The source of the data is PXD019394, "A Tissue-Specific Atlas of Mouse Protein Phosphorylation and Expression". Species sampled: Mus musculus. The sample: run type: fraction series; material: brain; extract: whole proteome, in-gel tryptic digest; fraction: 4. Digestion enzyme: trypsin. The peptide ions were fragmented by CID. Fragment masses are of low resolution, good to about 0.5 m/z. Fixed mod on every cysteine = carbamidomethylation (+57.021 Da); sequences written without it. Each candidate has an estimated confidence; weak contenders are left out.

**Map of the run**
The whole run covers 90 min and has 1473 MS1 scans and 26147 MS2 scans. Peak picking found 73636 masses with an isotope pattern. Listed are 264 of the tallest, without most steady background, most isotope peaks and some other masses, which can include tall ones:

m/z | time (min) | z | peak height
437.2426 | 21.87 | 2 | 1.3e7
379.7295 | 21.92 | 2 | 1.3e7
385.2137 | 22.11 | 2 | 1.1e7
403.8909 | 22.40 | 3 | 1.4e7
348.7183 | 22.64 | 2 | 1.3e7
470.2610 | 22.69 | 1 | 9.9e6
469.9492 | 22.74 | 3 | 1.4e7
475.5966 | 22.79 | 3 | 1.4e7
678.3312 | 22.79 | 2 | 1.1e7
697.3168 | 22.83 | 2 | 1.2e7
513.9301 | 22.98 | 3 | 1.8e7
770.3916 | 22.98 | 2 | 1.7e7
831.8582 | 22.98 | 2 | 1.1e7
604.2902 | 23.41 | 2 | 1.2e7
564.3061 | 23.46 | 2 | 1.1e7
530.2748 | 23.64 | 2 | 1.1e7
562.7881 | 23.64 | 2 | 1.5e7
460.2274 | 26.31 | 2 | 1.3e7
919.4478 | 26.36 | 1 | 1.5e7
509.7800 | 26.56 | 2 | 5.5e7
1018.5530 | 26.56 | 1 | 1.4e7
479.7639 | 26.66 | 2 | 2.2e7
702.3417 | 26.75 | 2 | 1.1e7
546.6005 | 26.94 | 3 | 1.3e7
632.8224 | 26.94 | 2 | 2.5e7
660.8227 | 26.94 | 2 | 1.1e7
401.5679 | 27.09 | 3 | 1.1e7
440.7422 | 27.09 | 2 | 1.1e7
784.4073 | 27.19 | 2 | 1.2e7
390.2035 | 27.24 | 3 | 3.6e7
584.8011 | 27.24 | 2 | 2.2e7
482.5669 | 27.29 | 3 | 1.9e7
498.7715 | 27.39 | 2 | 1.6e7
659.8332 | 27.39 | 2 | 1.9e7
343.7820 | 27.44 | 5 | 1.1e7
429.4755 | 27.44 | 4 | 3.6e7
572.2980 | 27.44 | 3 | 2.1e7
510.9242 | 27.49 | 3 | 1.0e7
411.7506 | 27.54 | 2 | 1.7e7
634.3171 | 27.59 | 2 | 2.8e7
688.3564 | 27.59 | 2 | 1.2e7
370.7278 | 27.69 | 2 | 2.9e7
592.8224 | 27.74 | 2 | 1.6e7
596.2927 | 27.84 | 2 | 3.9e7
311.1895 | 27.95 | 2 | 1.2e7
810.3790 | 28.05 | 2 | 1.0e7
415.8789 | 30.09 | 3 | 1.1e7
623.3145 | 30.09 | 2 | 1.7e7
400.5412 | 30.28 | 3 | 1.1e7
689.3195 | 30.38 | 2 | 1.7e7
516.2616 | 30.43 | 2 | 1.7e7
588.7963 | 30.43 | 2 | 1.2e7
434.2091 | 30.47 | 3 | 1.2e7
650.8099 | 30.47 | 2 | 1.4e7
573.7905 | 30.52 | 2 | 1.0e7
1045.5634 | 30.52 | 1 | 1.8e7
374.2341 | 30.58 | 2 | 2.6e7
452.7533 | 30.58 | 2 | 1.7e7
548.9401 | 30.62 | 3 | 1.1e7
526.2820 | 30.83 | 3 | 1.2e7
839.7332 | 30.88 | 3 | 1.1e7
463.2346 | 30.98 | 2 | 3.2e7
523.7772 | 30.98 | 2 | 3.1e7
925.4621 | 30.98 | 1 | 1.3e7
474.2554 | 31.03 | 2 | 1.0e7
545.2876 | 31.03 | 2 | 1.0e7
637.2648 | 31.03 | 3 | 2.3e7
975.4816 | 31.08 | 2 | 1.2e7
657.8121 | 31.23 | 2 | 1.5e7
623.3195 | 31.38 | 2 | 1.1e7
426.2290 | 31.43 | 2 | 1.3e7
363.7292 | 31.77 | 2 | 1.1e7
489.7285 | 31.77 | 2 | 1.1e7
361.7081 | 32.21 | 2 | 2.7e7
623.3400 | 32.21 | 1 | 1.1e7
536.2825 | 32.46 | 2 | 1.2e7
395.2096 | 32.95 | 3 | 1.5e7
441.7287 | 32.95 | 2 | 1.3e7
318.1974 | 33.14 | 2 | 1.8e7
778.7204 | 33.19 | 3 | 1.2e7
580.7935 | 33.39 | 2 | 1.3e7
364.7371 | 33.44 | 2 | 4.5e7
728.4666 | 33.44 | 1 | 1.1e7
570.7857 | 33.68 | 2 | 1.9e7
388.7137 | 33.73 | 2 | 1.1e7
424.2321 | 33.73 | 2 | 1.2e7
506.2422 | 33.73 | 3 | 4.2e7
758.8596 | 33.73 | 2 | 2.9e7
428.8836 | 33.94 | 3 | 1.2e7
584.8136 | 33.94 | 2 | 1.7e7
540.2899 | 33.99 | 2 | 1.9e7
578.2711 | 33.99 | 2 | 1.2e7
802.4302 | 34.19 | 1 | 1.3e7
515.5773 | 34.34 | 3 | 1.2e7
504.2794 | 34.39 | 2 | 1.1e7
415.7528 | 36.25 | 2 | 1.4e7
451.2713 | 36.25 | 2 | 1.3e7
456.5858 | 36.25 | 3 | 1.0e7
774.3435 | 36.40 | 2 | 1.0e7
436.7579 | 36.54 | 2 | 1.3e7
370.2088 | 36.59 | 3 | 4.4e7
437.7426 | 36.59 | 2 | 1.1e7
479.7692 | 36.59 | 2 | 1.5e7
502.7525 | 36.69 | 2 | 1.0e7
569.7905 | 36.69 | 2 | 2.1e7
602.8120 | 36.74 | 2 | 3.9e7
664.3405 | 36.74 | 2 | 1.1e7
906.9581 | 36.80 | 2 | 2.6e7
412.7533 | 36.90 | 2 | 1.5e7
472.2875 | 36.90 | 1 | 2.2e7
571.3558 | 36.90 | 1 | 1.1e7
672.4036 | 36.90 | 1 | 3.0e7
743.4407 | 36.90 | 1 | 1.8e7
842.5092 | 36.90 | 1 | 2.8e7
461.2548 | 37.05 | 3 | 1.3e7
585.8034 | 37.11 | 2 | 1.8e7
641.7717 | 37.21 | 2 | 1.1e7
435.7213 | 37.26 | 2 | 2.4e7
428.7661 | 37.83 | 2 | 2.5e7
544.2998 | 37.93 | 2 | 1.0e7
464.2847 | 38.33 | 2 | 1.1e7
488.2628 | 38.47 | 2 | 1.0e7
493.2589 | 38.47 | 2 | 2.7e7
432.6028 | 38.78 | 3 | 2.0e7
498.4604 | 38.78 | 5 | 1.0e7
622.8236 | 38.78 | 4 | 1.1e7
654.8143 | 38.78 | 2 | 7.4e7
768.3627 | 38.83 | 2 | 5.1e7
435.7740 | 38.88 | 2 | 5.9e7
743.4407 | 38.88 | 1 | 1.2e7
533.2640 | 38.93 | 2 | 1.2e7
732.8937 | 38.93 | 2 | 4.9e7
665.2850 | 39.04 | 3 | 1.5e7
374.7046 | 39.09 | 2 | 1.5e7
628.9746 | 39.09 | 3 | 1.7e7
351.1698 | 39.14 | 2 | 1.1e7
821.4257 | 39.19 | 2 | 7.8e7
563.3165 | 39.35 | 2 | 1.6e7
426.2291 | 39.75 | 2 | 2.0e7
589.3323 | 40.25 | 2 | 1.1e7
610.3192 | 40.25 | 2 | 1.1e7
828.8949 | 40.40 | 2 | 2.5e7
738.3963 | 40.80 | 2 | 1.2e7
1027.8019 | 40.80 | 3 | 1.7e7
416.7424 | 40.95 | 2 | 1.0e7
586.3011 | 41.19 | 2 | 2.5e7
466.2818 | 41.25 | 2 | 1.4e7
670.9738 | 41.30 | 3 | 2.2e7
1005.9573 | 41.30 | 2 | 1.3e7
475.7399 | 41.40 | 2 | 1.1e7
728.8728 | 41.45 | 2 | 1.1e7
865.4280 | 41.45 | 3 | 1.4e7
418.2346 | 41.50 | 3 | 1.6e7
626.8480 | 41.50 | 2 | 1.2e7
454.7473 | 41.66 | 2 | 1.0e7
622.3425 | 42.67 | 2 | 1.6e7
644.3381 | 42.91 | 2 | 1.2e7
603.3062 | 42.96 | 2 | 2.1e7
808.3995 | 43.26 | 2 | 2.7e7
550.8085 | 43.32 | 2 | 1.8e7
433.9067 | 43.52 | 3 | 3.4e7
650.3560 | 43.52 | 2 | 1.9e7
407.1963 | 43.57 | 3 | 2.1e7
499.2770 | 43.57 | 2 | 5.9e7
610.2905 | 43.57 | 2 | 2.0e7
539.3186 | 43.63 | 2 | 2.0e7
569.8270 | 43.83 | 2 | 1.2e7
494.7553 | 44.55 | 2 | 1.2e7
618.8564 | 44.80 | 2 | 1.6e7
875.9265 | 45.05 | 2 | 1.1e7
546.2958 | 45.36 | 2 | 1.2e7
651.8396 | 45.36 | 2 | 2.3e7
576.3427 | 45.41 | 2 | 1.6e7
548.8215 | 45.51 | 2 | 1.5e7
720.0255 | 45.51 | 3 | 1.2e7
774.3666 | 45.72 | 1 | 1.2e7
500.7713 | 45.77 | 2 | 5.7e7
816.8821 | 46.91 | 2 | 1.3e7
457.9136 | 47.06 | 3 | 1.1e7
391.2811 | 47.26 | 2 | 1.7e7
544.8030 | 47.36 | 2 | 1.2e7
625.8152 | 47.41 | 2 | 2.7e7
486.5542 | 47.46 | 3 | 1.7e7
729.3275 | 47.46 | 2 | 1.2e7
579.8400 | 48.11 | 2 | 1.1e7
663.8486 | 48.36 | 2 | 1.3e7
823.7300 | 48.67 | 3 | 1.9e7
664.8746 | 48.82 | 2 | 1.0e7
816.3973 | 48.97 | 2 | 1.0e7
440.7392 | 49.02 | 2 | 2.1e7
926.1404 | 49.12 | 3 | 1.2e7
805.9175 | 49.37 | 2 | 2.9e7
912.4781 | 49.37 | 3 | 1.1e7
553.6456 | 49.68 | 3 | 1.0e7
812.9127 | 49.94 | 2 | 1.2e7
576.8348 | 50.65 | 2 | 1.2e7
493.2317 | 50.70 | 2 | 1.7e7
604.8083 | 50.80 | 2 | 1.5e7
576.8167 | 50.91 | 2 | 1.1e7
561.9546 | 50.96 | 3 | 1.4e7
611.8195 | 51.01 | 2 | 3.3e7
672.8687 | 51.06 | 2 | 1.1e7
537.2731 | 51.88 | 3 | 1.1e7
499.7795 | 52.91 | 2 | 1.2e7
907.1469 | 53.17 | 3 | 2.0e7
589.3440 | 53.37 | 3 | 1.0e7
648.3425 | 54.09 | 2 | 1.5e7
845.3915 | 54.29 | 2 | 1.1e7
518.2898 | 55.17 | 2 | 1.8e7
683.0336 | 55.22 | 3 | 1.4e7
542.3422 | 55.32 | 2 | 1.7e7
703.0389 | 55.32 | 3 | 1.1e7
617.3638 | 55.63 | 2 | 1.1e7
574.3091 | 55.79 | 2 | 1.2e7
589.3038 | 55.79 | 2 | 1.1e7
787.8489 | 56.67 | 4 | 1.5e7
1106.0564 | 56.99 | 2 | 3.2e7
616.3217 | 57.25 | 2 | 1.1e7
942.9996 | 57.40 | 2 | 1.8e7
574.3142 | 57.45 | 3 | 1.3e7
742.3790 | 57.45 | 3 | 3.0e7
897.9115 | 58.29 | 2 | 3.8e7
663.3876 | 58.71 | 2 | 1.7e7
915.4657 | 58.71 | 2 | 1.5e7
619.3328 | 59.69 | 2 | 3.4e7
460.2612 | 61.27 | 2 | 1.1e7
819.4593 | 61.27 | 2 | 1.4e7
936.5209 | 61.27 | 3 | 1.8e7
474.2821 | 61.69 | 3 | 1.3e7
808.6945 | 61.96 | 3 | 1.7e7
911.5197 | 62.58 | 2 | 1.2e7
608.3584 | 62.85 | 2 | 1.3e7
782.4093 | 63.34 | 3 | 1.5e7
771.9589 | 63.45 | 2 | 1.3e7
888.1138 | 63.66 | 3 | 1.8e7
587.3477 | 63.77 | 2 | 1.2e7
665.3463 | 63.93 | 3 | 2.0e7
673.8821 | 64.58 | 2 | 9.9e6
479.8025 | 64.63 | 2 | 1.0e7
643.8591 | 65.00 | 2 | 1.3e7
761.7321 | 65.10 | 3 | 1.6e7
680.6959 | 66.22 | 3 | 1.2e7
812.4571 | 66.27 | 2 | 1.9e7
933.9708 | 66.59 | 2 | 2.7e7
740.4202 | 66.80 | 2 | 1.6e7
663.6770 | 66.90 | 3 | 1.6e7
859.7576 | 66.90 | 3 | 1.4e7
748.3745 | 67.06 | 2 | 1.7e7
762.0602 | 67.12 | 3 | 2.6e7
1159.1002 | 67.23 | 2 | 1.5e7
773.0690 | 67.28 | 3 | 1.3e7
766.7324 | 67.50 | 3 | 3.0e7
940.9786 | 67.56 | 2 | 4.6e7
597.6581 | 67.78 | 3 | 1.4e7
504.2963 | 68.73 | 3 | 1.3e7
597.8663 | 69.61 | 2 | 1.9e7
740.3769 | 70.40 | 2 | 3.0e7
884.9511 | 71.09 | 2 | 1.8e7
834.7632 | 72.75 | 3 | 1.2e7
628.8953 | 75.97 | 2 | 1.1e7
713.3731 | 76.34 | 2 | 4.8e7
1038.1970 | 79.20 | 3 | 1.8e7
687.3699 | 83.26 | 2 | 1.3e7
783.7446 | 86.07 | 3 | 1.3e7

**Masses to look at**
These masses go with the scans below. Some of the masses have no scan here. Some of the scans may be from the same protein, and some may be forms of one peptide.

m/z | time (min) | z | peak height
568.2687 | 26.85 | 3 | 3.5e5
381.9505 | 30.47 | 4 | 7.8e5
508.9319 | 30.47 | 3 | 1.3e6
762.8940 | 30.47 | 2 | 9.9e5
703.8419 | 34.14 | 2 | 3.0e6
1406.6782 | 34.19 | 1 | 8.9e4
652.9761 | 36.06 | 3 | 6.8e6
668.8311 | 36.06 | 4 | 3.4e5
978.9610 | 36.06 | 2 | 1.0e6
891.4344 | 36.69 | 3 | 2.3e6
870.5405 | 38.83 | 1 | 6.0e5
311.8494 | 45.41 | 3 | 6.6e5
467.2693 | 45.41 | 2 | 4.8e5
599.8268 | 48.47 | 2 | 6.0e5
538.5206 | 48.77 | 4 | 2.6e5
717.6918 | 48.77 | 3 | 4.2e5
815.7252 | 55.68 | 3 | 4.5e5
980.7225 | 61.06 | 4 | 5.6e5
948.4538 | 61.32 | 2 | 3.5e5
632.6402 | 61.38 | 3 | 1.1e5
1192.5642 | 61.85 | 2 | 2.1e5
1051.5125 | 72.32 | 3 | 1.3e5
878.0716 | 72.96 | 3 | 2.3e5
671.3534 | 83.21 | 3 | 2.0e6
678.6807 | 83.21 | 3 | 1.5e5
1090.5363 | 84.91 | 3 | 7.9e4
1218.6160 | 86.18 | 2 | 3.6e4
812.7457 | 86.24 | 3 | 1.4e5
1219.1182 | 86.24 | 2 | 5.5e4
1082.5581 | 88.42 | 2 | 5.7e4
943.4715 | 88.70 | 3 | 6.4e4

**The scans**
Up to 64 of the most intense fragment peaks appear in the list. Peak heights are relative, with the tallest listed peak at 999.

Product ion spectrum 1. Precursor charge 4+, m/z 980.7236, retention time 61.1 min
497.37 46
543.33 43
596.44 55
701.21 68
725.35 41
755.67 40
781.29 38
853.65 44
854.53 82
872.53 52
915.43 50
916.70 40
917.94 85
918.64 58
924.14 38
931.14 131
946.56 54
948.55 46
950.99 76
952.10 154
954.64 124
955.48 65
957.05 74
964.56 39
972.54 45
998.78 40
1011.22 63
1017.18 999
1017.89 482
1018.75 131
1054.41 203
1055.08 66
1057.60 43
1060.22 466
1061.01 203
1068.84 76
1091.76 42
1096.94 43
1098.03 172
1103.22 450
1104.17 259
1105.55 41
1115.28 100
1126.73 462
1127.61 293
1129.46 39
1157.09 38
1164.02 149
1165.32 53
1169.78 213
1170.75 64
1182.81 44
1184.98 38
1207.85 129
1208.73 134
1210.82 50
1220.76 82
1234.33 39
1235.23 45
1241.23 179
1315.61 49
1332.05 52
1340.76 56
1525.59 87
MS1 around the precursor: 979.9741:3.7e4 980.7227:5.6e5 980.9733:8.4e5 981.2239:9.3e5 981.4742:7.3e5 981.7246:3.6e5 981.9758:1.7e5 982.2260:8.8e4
Putative peptide: VTVDQAEEPTVDQAEEAISSHAPDLKEN[Deamidated]GIDTEKPR
Match probability: 70%
Fragment matches: b5 543.33, b7-18 725.35, b8-18 854.53, b8 872.53, y8 915.43, y25^3 917.94, y17^2 or b18-18^2 954.64, y28^3 1017.18, y29^3 1060.22, y30^3 1103.22, y31^3 1126.73, y33^3 1207.85

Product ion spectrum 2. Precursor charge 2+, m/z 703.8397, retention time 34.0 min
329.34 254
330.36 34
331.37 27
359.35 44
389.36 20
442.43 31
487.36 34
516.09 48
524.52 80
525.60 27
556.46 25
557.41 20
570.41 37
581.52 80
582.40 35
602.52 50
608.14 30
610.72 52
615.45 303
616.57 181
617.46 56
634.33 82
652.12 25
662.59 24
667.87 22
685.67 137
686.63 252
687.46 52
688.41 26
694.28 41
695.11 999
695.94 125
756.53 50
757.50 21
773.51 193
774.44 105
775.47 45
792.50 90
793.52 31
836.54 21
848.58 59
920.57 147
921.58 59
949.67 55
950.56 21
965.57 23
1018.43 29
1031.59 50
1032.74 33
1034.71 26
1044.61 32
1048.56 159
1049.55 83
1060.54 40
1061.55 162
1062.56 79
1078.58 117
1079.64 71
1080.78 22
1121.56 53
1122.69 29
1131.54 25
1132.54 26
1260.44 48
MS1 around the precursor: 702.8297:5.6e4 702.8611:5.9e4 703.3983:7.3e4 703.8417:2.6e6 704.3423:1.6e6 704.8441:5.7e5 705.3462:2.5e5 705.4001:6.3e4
Putative peptide: SSAIQM[Oxidation]GTPELEK
Match probability: 90%
Fragment matches: b4 359.35, y3 389.36, b5 487.36, y10^2 581.52, y5 615.45, b6 634.33, parent-18^2 695.11, y7-17 756.53, y7-17 isotope 757.50, y7 773.51, b8 792.50, b8 isotope 793.52, y8 920.57, y8 isotope 921.58, y9-17 1031.59, y9-17 isotope 1032.74, y9 1048.56, y9 isotope 1049.55, b11 1131.54

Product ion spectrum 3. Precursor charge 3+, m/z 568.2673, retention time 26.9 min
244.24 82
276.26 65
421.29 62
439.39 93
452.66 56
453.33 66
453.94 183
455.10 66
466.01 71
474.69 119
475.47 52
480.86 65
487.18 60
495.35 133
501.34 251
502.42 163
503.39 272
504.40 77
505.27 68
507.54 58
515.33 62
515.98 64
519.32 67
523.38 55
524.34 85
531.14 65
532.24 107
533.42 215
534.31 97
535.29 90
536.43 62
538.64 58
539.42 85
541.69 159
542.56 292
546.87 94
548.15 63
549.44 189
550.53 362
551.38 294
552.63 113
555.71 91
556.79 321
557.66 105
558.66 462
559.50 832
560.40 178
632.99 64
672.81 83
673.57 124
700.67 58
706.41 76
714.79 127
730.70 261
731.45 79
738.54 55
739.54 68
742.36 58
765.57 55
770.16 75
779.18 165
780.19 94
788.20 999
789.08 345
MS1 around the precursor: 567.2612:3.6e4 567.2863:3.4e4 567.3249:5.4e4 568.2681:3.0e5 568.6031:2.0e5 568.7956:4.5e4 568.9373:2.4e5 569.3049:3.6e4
Putative peptide: KDDSERPVSSYYEK
Match probability: 95%
Fragment matches: b2 244.24, y2 276.26, y3-18 421.29, y3 439.39, b11^2 632.99, y11^2 672.81, b12^2 714.79, y12^2 730.70, b13^2 or y13-18^2 779.18, y13^2 788.20

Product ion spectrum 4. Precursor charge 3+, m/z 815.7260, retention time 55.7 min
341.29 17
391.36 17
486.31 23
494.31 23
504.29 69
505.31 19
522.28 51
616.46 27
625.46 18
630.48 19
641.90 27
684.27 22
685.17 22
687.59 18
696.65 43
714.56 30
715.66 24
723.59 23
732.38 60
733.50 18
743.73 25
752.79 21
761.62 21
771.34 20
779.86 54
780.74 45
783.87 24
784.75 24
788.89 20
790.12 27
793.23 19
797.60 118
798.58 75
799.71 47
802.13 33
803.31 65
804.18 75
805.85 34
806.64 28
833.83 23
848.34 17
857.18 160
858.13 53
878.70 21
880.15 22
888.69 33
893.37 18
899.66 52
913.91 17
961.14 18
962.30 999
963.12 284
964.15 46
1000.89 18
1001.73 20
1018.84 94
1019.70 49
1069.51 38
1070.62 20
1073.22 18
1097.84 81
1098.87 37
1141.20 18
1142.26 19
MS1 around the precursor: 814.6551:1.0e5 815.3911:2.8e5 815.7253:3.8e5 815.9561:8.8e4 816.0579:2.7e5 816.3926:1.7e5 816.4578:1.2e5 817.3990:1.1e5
Putative peptide: YSGTLPLPGIHQSEDALCTCPK via the M+1 peak
Match probability: 95%
Fragment matches: b5-18 504.29, b5 522.28, y13^2 779.86, y15^2 857.18, y17^2 962.30, y18^2 1018.84, y20^2 1097.84

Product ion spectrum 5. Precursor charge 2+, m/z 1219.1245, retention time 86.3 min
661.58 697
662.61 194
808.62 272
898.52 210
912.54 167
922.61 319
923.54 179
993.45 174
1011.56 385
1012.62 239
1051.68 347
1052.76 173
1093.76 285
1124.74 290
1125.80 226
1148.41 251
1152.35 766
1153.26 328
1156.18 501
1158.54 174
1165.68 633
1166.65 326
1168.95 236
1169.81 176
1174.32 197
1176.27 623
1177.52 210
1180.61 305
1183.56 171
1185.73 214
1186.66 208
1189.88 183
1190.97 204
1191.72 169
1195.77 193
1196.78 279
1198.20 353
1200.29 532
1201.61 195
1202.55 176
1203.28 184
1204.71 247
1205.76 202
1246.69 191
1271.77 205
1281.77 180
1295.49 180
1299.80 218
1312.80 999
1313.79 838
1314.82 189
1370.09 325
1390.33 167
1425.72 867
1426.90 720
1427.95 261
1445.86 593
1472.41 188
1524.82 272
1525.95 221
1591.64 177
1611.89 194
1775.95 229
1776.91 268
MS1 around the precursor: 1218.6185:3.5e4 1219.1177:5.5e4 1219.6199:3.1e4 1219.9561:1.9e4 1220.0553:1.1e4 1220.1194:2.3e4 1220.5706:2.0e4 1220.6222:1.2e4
Putative peptide: LPEWEEQVIFNENFPYLLR via the M+1 peak
Match probability: 90%
Fragment matches: y5 661.58, y5 isotope 662.61, y6 808.62, b7 912.54, y7 922.61, y7 isotope 923.54, b8 1011.56, b8 isotope 1012.62, y8 1051.68, y8 isotope 1052.76, b9 1124.74, b9 isotope 1125.80, y9 1165.68, y9 isotope 1166.65, b10 1271.77, y10 1312.80, y10 isotope 1313.79, y11 1425.72, y11 isotope 1426.90, y12 1524.82, y12 isotope 1525.95, b13-17 1611.89, b14 1775.95, b14 isotope 1776.91

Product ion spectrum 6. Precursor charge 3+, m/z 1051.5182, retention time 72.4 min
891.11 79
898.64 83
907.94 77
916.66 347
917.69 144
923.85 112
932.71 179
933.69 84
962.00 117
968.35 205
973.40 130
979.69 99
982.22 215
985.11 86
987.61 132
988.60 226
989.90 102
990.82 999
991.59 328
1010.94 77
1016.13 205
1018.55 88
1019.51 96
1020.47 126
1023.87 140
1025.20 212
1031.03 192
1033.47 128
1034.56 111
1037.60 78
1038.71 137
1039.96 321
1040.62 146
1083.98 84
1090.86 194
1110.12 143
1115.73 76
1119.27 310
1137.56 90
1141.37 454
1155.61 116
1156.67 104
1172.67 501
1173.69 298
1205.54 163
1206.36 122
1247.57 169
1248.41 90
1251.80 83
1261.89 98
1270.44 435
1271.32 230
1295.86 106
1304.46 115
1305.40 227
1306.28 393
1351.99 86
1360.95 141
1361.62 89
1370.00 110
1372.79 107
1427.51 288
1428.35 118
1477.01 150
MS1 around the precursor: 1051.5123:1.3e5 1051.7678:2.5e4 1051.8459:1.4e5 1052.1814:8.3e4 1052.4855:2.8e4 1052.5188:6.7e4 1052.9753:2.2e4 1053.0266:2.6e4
Putative peptide: VTVDQAEETTVGQAEEATVGQAGEAILSQAK with a sodium ion in place of a proton (+21.982 Da) (unlocalised)
Match probability: 90%
Fragment matches: b17^2 891.11, y9 916.66, y9 isotope 917.69, y19^2 962.00, b9 973.40, y10 987.61, y20^2 or b19^2 990.82, b20^2 1019.51, y21^2 1039.96, y22^2 1090.86, y11 1115.73, b22^2 1119.27, y23^2 1141.37, b11-18 or y12-17 1155.61, y12 1172.67, b25^2 1247.57, y25^2 1270.44, b26^2 1304.46, b27^2 or y27-18^2 1360.95, y27^2 1370.00, y14 1372.79, y28^2 1427.51, y29^2 1477.01

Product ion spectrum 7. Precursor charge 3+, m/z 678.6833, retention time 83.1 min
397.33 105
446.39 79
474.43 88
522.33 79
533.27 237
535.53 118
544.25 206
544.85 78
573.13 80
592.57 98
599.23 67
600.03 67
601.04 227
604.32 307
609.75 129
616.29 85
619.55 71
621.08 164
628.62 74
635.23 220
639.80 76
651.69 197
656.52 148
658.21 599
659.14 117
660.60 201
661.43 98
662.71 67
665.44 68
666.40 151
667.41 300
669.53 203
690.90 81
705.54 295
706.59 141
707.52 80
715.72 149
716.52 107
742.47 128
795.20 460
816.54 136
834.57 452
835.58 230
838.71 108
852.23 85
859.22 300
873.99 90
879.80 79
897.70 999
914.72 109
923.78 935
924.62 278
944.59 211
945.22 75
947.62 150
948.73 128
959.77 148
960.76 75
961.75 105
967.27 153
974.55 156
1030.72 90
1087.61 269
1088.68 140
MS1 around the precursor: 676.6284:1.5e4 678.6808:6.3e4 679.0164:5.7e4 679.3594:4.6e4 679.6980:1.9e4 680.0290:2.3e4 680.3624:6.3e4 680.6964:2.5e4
Putative peptide: TSEQYETLLIETASSLVK + a sodium ion in place of a proton (+21.982 Da) (site open)
Match probability: 90%
Fragment matches: y9^2 474.43, b9-18^2 535.53, b10^2 601.04, y6 604.32, b11-18^2 656.52, b11^2 665.44, y7 705.54, y7 isotope 706.59, y14^2 or b14^2 795.20, y8-18 816.54, y8 834.57, y8 isotope 835.58, b15^2 838.71, y15^2 859.22, y16^2 923.78, b17^2 944.59, y9 947.62, y17^2 967.27, b8 974.55, b9 1087.61, b9 isotope 1088.68

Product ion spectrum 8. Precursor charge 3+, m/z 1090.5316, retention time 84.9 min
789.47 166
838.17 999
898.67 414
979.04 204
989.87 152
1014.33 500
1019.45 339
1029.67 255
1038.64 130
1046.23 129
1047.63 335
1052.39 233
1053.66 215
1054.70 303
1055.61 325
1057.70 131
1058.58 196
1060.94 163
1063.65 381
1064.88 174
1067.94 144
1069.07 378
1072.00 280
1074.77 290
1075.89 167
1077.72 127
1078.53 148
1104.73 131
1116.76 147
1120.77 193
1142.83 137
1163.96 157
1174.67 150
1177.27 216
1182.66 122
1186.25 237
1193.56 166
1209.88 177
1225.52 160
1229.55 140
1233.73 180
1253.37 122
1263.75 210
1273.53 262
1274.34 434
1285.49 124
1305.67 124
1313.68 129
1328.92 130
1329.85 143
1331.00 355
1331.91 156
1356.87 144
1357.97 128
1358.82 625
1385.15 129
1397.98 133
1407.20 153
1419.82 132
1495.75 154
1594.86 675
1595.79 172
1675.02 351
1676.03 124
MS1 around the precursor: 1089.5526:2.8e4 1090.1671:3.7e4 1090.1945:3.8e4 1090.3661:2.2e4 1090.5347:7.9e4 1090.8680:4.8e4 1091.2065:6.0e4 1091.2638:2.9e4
Putative peptide: SYNFHTGLDQQGFVPGTNYLMPWDIVIR via the M+1 peak
Match probability: 85%
Fragment matches: y14^2 838.17, y7 898.67, y17^2 989.87, y8 1029.67, y18^2 1053.66, b20^2 1120.77, y9 1142.83, b21-18^2 1177.27, b21^2 1186.25, y10 1305.67, b24^2 1385.15, y11 1419.82, b13 1495.75, b14 1594.86, b14 isotope 1595.79, y14 1675.02, y14 isotope 1676.03

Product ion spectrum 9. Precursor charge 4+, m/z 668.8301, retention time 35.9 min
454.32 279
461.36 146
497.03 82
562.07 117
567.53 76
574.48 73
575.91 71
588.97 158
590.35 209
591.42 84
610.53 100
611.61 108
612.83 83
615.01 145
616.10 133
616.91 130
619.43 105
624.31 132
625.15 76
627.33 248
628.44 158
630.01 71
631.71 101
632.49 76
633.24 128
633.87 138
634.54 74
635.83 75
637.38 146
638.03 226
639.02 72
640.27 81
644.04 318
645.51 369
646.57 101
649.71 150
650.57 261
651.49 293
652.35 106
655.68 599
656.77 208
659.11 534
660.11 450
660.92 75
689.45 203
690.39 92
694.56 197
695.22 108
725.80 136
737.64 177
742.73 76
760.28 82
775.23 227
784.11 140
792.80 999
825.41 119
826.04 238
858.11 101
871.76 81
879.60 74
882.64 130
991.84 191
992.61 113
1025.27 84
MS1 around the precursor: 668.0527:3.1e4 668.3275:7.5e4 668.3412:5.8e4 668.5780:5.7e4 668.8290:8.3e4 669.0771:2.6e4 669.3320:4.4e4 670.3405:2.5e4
Putative peptide: KVPVPTKPESSPSDVCDSAVEGEQK via the M+2 peak
Match probability: 75%
Fragment matches: y4 461.36, b11^2 575.91, y5 590.35, y5 isotope 591.42, b13-18^2 659.11, y6 689.45, y6 isotope 690.39, b14^2 725.80, y7 760.28, b15^2 775.23, b19^2 991.84, y19^2 1025.27

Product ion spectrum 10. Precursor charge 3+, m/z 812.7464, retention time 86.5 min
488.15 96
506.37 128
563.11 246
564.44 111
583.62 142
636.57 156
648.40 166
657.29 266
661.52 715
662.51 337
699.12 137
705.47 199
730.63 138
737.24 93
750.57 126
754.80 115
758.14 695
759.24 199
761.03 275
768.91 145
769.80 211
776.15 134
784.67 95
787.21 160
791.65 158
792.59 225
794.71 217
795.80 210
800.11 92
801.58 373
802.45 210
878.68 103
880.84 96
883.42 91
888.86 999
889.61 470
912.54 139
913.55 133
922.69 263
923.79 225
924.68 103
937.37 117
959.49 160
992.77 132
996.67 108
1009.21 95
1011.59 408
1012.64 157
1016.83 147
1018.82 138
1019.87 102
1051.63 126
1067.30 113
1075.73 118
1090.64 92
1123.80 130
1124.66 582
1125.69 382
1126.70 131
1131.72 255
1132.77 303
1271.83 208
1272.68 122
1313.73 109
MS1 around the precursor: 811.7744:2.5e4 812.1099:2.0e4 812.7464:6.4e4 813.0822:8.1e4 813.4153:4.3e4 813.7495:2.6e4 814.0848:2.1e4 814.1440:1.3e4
Putative peptide: LPEWEEQVIFNENFPYLLR
Match probability: 99%
Fragment matches: b9^2 563.11, y4 564.44, y9^2 583.62, b10^2 636.57, y5 661.52, y5 isotope 662.51, b12^2 758.14, b14^2 888.86, b7 912.54, y7 922.69, b8 1011.59, b8 isotope 1012.64, b16^2 1018.82, y8 1051.63, b9 1124.66, b9 isotope 1125.69, b18^2 1131.72, b10 1271.83, b10 isotope 1272.68

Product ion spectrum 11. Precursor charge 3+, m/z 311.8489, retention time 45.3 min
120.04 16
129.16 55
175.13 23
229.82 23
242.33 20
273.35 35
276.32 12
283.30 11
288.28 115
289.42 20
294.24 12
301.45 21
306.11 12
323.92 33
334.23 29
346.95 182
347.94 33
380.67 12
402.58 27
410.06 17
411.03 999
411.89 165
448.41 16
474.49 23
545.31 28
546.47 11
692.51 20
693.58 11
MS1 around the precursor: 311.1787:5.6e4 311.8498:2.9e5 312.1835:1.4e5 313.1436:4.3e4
Putative peptide: LKFPCLR
Match probability: 99%
Fragment matches: y1 175.13, y4^2 273.35, y2 288.28, b5^2 323.92, y5^2 346.95, y6^2 411.03, y4 545.31, y4 isotope 546.47

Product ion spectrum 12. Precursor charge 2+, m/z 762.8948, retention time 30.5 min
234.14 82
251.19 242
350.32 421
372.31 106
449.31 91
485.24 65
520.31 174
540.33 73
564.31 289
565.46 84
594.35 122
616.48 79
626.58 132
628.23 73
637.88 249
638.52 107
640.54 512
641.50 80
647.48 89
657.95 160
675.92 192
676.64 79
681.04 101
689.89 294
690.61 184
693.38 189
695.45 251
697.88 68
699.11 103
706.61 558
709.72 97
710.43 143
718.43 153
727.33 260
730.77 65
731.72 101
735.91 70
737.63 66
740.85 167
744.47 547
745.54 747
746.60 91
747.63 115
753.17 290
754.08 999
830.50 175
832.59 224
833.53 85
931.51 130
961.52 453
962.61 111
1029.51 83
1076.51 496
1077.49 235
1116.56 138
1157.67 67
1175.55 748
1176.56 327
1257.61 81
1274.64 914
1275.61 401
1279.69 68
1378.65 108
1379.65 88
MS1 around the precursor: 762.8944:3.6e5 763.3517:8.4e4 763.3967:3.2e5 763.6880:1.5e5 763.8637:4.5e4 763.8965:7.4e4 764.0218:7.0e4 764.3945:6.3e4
Putative peptide: IHVVDEHTGQYVK
Match probability: 99%
Fragment matches: b2-17 234.14, b2 251.19, b3 350.32, b4 449.31, y4-17 520.31, b5 564.31, b5 isotope 565.46, y5 594.35, y11^2 637.88, b11^2 640.54, b12^2 689.89, b6 693.38, y6 695.45, y12^2 706.61, parent-18^2 754.08, b7 830.50, y7 832.59, y7 isotope 833.53, b8 931.51, y8 961.52, y8 isotope 962.61, y9 1076.51, y9 isotope 1077.49, b10 1116.56, y10-18 1157.67, y10 1175.55, y10 isotope 1176.56, y11-17 1257.61, y11 1274.64, y11 isotope 1275.61, b11 1279.69, b12 1378.65, b12 isotope 1379.65

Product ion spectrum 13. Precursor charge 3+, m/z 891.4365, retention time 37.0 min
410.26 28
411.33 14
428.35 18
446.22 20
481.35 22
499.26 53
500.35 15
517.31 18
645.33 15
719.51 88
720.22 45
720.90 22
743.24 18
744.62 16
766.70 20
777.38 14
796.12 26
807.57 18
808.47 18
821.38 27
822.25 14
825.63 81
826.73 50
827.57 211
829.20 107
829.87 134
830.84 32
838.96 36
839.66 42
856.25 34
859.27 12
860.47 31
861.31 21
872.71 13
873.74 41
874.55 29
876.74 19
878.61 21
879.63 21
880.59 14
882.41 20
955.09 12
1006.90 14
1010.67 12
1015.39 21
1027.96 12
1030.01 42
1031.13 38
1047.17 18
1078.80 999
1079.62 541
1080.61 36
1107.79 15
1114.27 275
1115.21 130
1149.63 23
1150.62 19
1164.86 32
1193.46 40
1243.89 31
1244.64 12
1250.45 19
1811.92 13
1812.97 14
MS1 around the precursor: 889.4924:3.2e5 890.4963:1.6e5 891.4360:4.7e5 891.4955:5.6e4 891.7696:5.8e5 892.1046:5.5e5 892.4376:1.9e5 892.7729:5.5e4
Putative peptide: SVTSAAPPSPATTHQHSLEEPSN[Deamidated]GIR
Match probability: 65%
Alternative assignments: SVTSAAPPSPATTHQ[Deamidated]HSLEEPSNGIR - 20%
The peaks do not settle the modification site.
Fragment matches, taking the likeliest candidate: b6-18 499.26, b6-18 isotope 500.35, y20^3 719.51, b25-18^3 827.57, b17^2 829.20, y19^2 1030.01, y20^2 1078.80, y21^2 1114.27, y22^2 1149.63, b23^2 1164.86, y24^2 1243.89

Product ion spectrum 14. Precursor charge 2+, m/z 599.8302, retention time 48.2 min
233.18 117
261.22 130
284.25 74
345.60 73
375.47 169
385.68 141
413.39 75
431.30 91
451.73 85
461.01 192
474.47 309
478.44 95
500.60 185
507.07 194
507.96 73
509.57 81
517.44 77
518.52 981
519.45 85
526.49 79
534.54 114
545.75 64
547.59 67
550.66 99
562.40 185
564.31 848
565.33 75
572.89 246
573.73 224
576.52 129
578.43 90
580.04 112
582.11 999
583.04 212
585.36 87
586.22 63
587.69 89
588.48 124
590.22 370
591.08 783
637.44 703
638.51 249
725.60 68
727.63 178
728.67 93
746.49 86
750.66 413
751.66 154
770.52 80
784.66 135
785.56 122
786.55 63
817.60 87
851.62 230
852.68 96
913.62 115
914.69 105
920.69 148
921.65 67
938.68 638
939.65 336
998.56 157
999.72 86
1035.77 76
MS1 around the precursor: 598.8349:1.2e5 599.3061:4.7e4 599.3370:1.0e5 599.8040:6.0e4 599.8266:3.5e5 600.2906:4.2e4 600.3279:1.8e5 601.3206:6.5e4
Putative peptide: YPSTLYVTVR
Match probability: 99%
Fragment matches: a2 233.18, b2 261.22, y3 375.47, b4-18 431.30, y4 474.47, y9^2 518.52, b5 562.40, parent-18^2 591.08, y5 637.44, y5 isotope 638.51, b6 725.60, y6 750.66, y6 isotope 751.66, y7 851.62, y7 isotope 852.68, y8-18 920.69, y8 938.68, y8 isotope 939.65, y9 1035.77

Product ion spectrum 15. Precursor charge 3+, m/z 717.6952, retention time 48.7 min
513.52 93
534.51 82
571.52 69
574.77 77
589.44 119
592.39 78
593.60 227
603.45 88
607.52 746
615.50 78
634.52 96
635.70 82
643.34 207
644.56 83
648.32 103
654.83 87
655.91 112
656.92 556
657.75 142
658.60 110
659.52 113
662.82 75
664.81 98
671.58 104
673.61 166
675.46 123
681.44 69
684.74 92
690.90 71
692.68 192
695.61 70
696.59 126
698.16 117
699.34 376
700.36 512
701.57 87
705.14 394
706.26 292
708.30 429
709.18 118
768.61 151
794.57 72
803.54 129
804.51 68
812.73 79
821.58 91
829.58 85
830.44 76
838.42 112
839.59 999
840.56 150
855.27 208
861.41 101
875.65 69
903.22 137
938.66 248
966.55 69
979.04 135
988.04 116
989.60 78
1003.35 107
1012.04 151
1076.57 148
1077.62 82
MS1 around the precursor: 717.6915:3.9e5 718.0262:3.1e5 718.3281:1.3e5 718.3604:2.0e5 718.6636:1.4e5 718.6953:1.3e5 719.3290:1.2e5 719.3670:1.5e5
Putative peptide: KGQEGFFPANHVASETLYR
Match probability: 90%
Fragment matches: b11^2 607.52, b12^2 656.92, y5 681.44, b13^2 692.68, y6 768.61, b7 794.57, y7-18 821.58, y7 839.59, y7 isotope 840.56, y15^2 855.27, y8 938.66, y18^2 1012.04, b10 1076.57, b10 isotope 1077.62

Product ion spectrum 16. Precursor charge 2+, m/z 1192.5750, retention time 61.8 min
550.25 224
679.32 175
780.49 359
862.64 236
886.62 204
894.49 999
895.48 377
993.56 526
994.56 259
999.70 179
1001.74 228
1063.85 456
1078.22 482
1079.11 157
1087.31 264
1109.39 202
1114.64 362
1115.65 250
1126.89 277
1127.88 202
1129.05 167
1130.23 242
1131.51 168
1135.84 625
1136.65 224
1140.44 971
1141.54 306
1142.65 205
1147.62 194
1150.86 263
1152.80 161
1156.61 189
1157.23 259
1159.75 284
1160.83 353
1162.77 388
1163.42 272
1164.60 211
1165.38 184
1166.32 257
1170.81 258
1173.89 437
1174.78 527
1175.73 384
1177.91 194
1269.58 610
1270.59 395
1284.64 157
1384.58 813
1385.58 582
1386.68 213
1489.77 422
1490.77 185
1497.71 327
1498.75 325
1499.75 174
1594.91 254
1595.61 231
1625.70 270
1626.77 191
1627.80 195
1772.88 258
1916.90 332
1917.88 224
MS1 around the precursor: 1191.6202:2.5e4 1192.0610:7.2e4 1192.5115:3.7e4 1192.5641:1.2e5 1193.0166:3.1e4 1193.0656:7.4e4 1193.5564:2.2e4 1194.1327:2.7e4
Putative peptide: LPQQGSFQIDEFVNTENSSSR via the M+1 peak
Match probability: 90%
Fragment matches: y5 550.25, y6 679.32, y7 780.49, b8 886.62, y8 894.49, y8 isotope 895.48, y9 993.56, y9 isotope 994.56, b9 999.70, y19^2 1087.31, b10 1114.64, b10 isotope 1115.65, y20^2 1135.84, y10 1140.44, y10 isotope 1141.54, y11 1269.58, y11 isotope 1270.59, y12 1384.58, y12 isotope 1385.58, b13 1489.77, b13 isotope 1490.77, y13 1497.71, y13 isotope 1498.75, y14 1625.70, y14 isotope 1626.77, y15 1772.88, y17 1916.90, y17 isotope 1917.88

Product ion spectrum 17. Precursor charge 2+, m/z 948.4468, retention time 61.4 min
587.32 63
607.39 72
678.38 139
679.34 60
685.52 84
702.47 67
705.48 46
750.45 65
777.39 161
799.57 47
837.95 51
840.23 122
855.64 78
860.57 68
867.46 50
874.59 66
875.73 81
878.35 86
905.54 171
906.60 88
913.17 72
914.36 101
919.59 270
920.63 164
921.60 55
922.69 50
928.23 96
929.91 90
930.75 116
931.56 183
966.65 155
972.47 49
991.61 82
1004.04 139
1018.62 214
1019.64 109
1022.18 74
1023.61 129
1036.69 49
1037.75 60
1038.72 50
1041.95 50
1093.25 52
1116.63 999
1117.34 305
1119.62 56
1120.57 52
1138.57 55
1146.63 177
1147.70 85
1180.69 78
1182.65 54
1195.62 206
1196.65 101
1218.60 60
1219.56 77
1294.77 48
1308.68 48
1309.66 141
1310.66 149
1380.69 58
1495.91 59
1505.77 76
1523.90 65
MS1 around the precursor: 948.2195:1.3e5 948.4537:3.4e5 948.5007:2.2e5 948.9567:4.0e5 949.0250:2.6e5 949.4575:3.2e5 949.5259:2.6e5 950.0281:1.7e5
Putative peptide: GELTDAYQLQVAEEMAK
Match probability: 90%
Fragment matches: b6 587.32, y5 607.39, y6 678.38, y6 isotope 679.34, b7 750.45, y7 777.39, y15^2 855.64, b8-18 860.57, b8 878.35, y8 905.54, y8 isotope 906.60, b9 991.61, y9 1018.62, y9 isotope 1019.64, b10 1119.62, y10 1146.63, y10 isotope 1147.70, b11 1218.60, y11 1309.66, y12 1380.69

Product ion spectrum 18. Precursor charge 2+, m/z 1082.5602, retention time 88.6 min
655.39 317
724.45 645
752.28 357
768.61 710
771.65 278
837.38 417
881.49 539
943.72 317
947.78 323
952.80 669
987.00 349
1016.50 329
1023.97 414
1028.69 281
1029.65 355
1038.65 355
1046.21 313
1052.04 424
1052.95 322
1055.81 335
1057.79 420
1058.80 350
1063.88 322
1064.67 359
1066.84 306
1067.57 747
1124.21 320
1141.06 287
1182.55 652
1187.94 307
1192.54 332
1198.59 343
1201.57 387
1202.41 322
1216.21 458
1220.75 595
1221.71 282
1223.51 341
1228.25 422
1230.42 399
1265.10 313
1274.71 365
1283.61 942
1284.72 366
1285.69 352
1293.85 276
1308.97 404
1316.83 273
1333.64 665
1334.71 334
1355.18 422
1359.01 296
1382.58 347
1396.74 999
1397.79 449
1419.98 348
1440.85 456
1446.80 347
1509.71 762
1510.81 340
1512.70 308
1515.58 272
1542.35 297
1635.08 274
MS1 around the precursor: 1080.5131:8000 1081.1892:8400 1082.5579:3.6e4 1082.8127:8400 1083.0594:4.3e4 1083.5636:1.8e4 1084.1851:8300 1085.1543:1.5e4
Putative peptide: MEPIAIIITDTEISEFDVK
Match probability: 99%
Fragment matches: b6 655.39, y6 724.45, b7 768.61, y7 837.38, b8 881.49, y17^2 952.80, y9 1067.57, y10 1182.55, b11 1198.59, y11 1283.61, y11 isotope 1284.72, y12 1396.74, y12 isotope 1397.79, b13 1440.85, y13 1509.71, y13 isotope 1510.81

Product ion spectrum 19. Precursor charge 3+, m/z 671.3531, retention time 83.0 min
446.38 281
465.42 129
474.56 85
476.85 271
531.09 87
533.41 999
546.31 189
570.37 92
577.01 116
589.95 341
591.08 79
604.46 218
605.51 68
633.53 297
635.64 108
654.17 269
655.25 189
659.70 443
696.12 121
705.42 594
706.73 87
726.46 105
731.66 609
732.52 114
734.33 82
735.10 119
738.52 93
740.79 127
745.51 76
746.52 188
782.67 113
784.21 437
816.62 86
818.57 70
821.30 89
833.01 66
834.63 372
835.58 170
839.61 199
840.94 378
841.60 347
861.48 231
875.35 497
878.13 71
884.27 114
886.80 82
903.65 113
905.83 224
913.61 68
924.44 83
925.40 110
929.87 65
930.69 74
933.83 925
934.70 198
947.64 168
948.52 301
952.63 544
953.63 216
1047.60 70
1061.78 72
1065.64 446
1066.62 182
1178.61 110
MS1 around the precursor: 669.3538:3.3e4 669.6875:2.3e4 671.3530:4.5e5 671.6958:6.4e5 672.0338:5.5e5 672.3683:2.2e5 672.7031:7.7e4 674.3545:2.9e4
Compared with scan 7, this peptide measures about 21.99 Da lighter. The peaks in common include that scan's y6, y7, y8, y9 and y9^2. Shifted by that mass, divided by the ion's charge: that scan's b8 to 952.63, b9 to 1065.64, b10^2 to 589.95, b17^2 to 933.83.
Putative peptide: TSEQYETLLIETASSLVK
Match probability: 99%
Fragment matches: y4 or b4 446.38, y9^2 474.56, y10^2 531.09, y5 533.41, b10^2 589.95, y6 604.46, y6 isotope 605.51, b12-18^2 696.12, y7 705.42, b13-18^2 731.66, b6 738.52, b13^2 740.79, y14^2 or b14^2 784.21, y8-18 816.62, b15-18^2 818.57, y8 834.63, y8 isotope 835.58, b16-18^2 875.35, b16^2 884.27, y9-17 930.69, b17^2 933.83, y9 947.64, b8 952.63, b8 isotope 953.63, b9-18 1047.60, b9 1065.64, b9 isotope 1066.62, b10 1178.61

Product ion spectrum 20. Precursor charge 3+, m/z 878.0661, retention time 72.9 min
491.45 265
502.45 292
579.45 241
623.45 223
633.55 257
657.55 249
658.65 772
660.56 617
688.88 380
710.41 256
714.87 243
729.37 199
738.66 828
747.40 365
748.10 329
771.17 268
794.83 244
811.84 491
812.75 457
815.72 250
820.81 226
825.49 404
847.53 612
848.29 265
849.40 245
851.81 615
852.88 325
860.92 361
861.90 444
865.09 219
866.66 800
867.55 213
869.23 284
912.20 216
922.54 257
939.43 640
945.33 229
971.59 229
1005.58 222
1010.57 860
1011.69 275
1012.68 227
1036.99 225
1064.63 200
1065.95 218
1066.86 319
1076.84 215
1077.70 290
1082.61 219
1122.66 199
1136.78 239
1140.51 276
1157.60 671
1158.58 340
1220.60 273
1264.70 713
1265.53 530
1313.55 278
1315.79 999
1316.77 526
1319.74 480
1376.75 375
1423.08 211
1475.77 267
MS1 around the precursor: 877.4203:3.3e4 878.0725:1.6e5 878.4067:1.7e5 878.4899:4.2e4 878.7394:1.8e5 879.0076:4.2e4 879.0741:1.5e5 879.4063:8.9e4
Putative peptide: QFLISMENEQVGVFANDSDFEGR
Match probability: 90%
Fragment matches: b4 502.45, y10^2 579.45, y5 623.45, y12^2 657.55, b11^2 660.56, b12^2 688.88, y6 710.41, b13^2 738.66, y14^2 771.17, b14^2 811.84, y7 825.49, b15^2 847.53, y8-17 922.54, y8 939.43, b18^2 1005.58, y9 1010.57, y9 isotope 1011.69, a9 1064.63, y19^2 1065.95, y20^2 1122.66, b20^2 1136.78, y10 1157.60, y10 isotope 1158.58, b10 or b22-18^2 1220.60, y12 1313.55, b11 1319.74, b12 1376.75, b13 1475.77

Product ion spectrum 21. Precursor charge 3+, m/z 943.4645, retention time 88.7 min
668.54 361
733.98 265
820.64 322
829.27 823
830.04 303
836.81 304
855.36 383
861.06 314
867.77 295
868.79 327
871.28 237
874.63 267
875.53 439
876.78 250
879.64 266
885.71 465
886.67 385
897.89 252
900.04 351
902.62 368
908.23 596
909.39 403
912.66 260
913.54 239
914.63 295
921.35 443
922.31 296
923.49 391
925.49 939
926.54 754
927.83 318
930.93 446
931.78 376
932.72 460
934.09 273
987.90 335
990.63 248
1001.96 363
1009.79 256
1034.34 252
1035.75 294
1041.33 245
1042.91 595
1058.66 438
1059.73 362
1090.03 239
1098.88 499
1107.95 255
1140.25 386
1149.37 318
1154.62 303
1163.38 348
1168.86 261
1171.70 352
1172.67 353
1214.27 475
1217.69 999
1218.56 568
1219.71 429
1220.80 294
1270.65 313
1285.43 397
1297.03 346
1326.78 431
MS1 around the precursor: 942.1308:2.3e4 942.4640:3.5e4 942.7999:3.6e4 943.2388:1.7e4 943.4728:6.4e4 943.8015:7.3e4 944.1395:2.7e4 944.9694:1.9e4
Putative peptide: SQESHISNSVTSGEN[Deamidated]VIAIELELENK
Match probability: 65%
Alternative assignments: SQESHISN[Deamidated]SVTSGENVIAIELELENK - 10%; SQ[Deamidated]ESHISNSVTSGENVIAIELELENK - 5%
The peaks do not settle the modification site.
Fragment matches, taking the likeliest candidate: y7 874.63, b18-18^2 912.66, y25^3 914.63, b18^2 921.35, y9 1058.66, y9 isotope 1059.73, b21-18^2 1090.03, y10 1171.70, y11 1270.65

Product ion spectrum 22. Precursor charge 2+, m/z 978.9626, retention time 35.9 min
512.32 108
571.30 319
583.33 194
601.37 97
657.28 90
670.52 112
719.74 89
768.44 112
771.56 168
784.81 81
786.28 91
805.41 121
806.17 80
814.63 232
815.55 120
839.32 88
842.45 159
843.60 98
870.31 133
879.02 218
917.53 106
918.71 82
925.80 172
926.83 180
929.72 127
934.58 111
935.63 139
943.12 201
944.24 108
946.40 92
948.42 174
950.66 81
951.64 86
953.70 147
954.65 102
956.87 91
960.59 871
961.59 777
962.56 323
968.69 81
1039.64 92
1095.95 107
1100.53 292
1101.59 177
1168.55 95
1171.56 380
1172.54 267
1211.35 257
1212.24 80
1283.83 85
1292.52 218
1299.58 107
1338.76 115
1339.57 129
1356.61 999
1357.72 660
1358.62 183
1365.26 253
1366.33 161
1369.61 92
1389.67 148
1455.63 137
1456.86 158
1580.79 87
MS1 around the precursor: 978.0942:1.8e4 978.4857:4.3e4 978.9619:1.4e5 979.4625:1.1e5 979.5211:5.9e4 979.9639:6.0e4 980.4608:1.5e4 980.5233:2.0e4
Putative peptide: AEEATVGQAEEATVGHTEK
Match probability: 99%
Fragment matches: y5 571.30, b6-18 583.33, b6 601.37, b8-18 768.44, y7 771.56, b8 786.28, y16^2 814.63, b9-18 839.32, y8 842.45, y8 isotope 843.60, y17^2 879.02, y10 1100.53, y10 isotope 1101.59, b12-18 1168.55, y11 1171.56, y11 isotope 1172.54, y12 1299.58, y13 1356.61, y13 isotope 1357.72, b14-17 1369.61, y14 1455.63, b16 1580.79

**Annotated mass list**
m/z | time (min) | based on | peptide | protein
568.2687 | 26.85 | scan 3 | KDDSERPVSSYYEK | Ahi1
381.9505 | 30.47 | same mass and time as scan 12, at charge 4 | IHVVDEHTGQYVK | Ahi1
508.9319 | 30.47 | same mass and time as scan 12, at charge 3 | IHVVDEHTGQYVK | Ahi1
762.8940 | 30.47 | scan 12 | IHVVDEHTGQYVK | Ahi1
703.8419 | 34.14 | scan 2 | SSAIQM[Oxidation]GTPELEK | Akap5
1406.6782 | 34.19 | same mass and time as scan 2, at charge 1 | SSAIQM[Oxidation]GTPELEK | Akap5
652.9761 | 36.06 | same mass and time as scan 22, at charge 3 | AEEATVGQAEEATVGHTEK | Akap5
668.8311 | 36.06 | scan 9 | KVPVPTKPESSPSDVCDSAVEGEQK via the M+2 peak (uncertain) | Ahi1, if the peptide is right
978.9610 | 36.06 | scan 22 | AEEATVGQAEEATVGHTEK | Akap5
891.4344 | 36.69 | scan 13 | SVTSAAPPSPATTHQHSLEEPSN[Deamidated]GIR (site uncertain) | Akap5
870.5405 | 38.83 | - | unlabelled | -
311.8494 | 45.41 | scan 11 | LKFPCLR | Akap5
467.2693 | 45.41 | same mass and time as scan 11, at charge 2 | LKFPCLR | Akap5
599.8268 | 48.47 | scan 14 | YPSTLYVTVR | Ahi1
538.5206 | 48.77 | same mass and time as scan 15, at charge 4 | KGQEGFFPANHVASETLYR | Ahi1
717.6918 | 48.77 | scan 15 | KGQEGFFPANHVASETLYR | Ahi1
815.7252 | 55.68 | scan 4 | YSGTLPLPGIHQSEDALCTCPK via the M+1 peak | Ahi1
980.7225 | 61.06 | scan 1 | VTVDQAEEPTVDQAEEAISSHAPDLKEN[Deamidated]GIDTEKPR (uncertain) | Akap5, if the peptide is right
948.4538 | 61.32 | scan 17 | GELTDAYQLQVAEEMAK | Ahi1
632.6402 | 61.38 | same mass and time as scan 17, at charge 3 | GELTDAYQLQVAEEMAK | Ahi1
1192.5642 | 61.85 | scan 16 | LPQQGSFQIDEFVNTENSSSR via the M+1 peak | Ahi1
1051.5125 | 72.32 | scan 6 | VTVDQAEETTVGQAEEATVGQAGEAILSQAK with a sodium ion in place of a proton (+21.982 Da) (unlocalised) | Akap5
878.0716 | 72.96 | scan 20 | QFLISMENEQVGVFANDSDFEGR | Akap5
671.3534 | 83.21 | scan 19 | TSEQYETLLIETASSLVK | Akap5
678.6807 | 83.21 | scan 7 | TSEQYETLLIETASSLVK with a sodium ion in place of a proton (+21.982 Da); the site is not settled | Akap5
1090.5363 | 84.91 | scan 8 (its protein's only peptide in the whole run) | SYNFHTGLDQQGFVPGTNYLMPWDIVIR via the M+1 peak | Smg8 (rests on one peptide)
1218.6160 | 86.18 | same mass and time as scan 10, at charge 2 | LPEWEEQVIFNENFPYLLR | Ahi1
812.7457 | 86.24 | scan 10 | LPEWEEQVIFNENFPYLLR | Ahi1
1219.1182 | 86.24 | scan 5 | LPEWEEQVIFNENFPYLLR via the M+1 peak | Ahi1
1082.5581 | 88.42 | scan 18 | MEPIAIIITDTEISEFDVK | Akap5
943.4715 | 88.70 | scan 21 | SQESHISNSVTSGEN[Deamidated]VIAIELELENK (uncertain) | Akap5, if the peptide is right

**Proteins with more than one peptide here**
- Scans 2, 6, 7, 11, 13, 18, 19, 20 and 22: 8 peptides of A-kinase anchor protein 5 (Akap5, D3YVF0). These scans cover residues 119-125, 213-225, 254-279, 394-424, 440-458, 653-671 and 679-719 of its 745 residues. Scans 1 and 21 may belong here too.
- Scans 3, 4, 5, 10, 12, 14, 15, 16 and 17: 8 peptides of Jouberin (Ahi1, Q8K3E5). These scans cover residues 39-55, 218-244, 267-285, 376-385, 783-825 and 946-964 of its 1047 residues. Scan 9 may belong here too.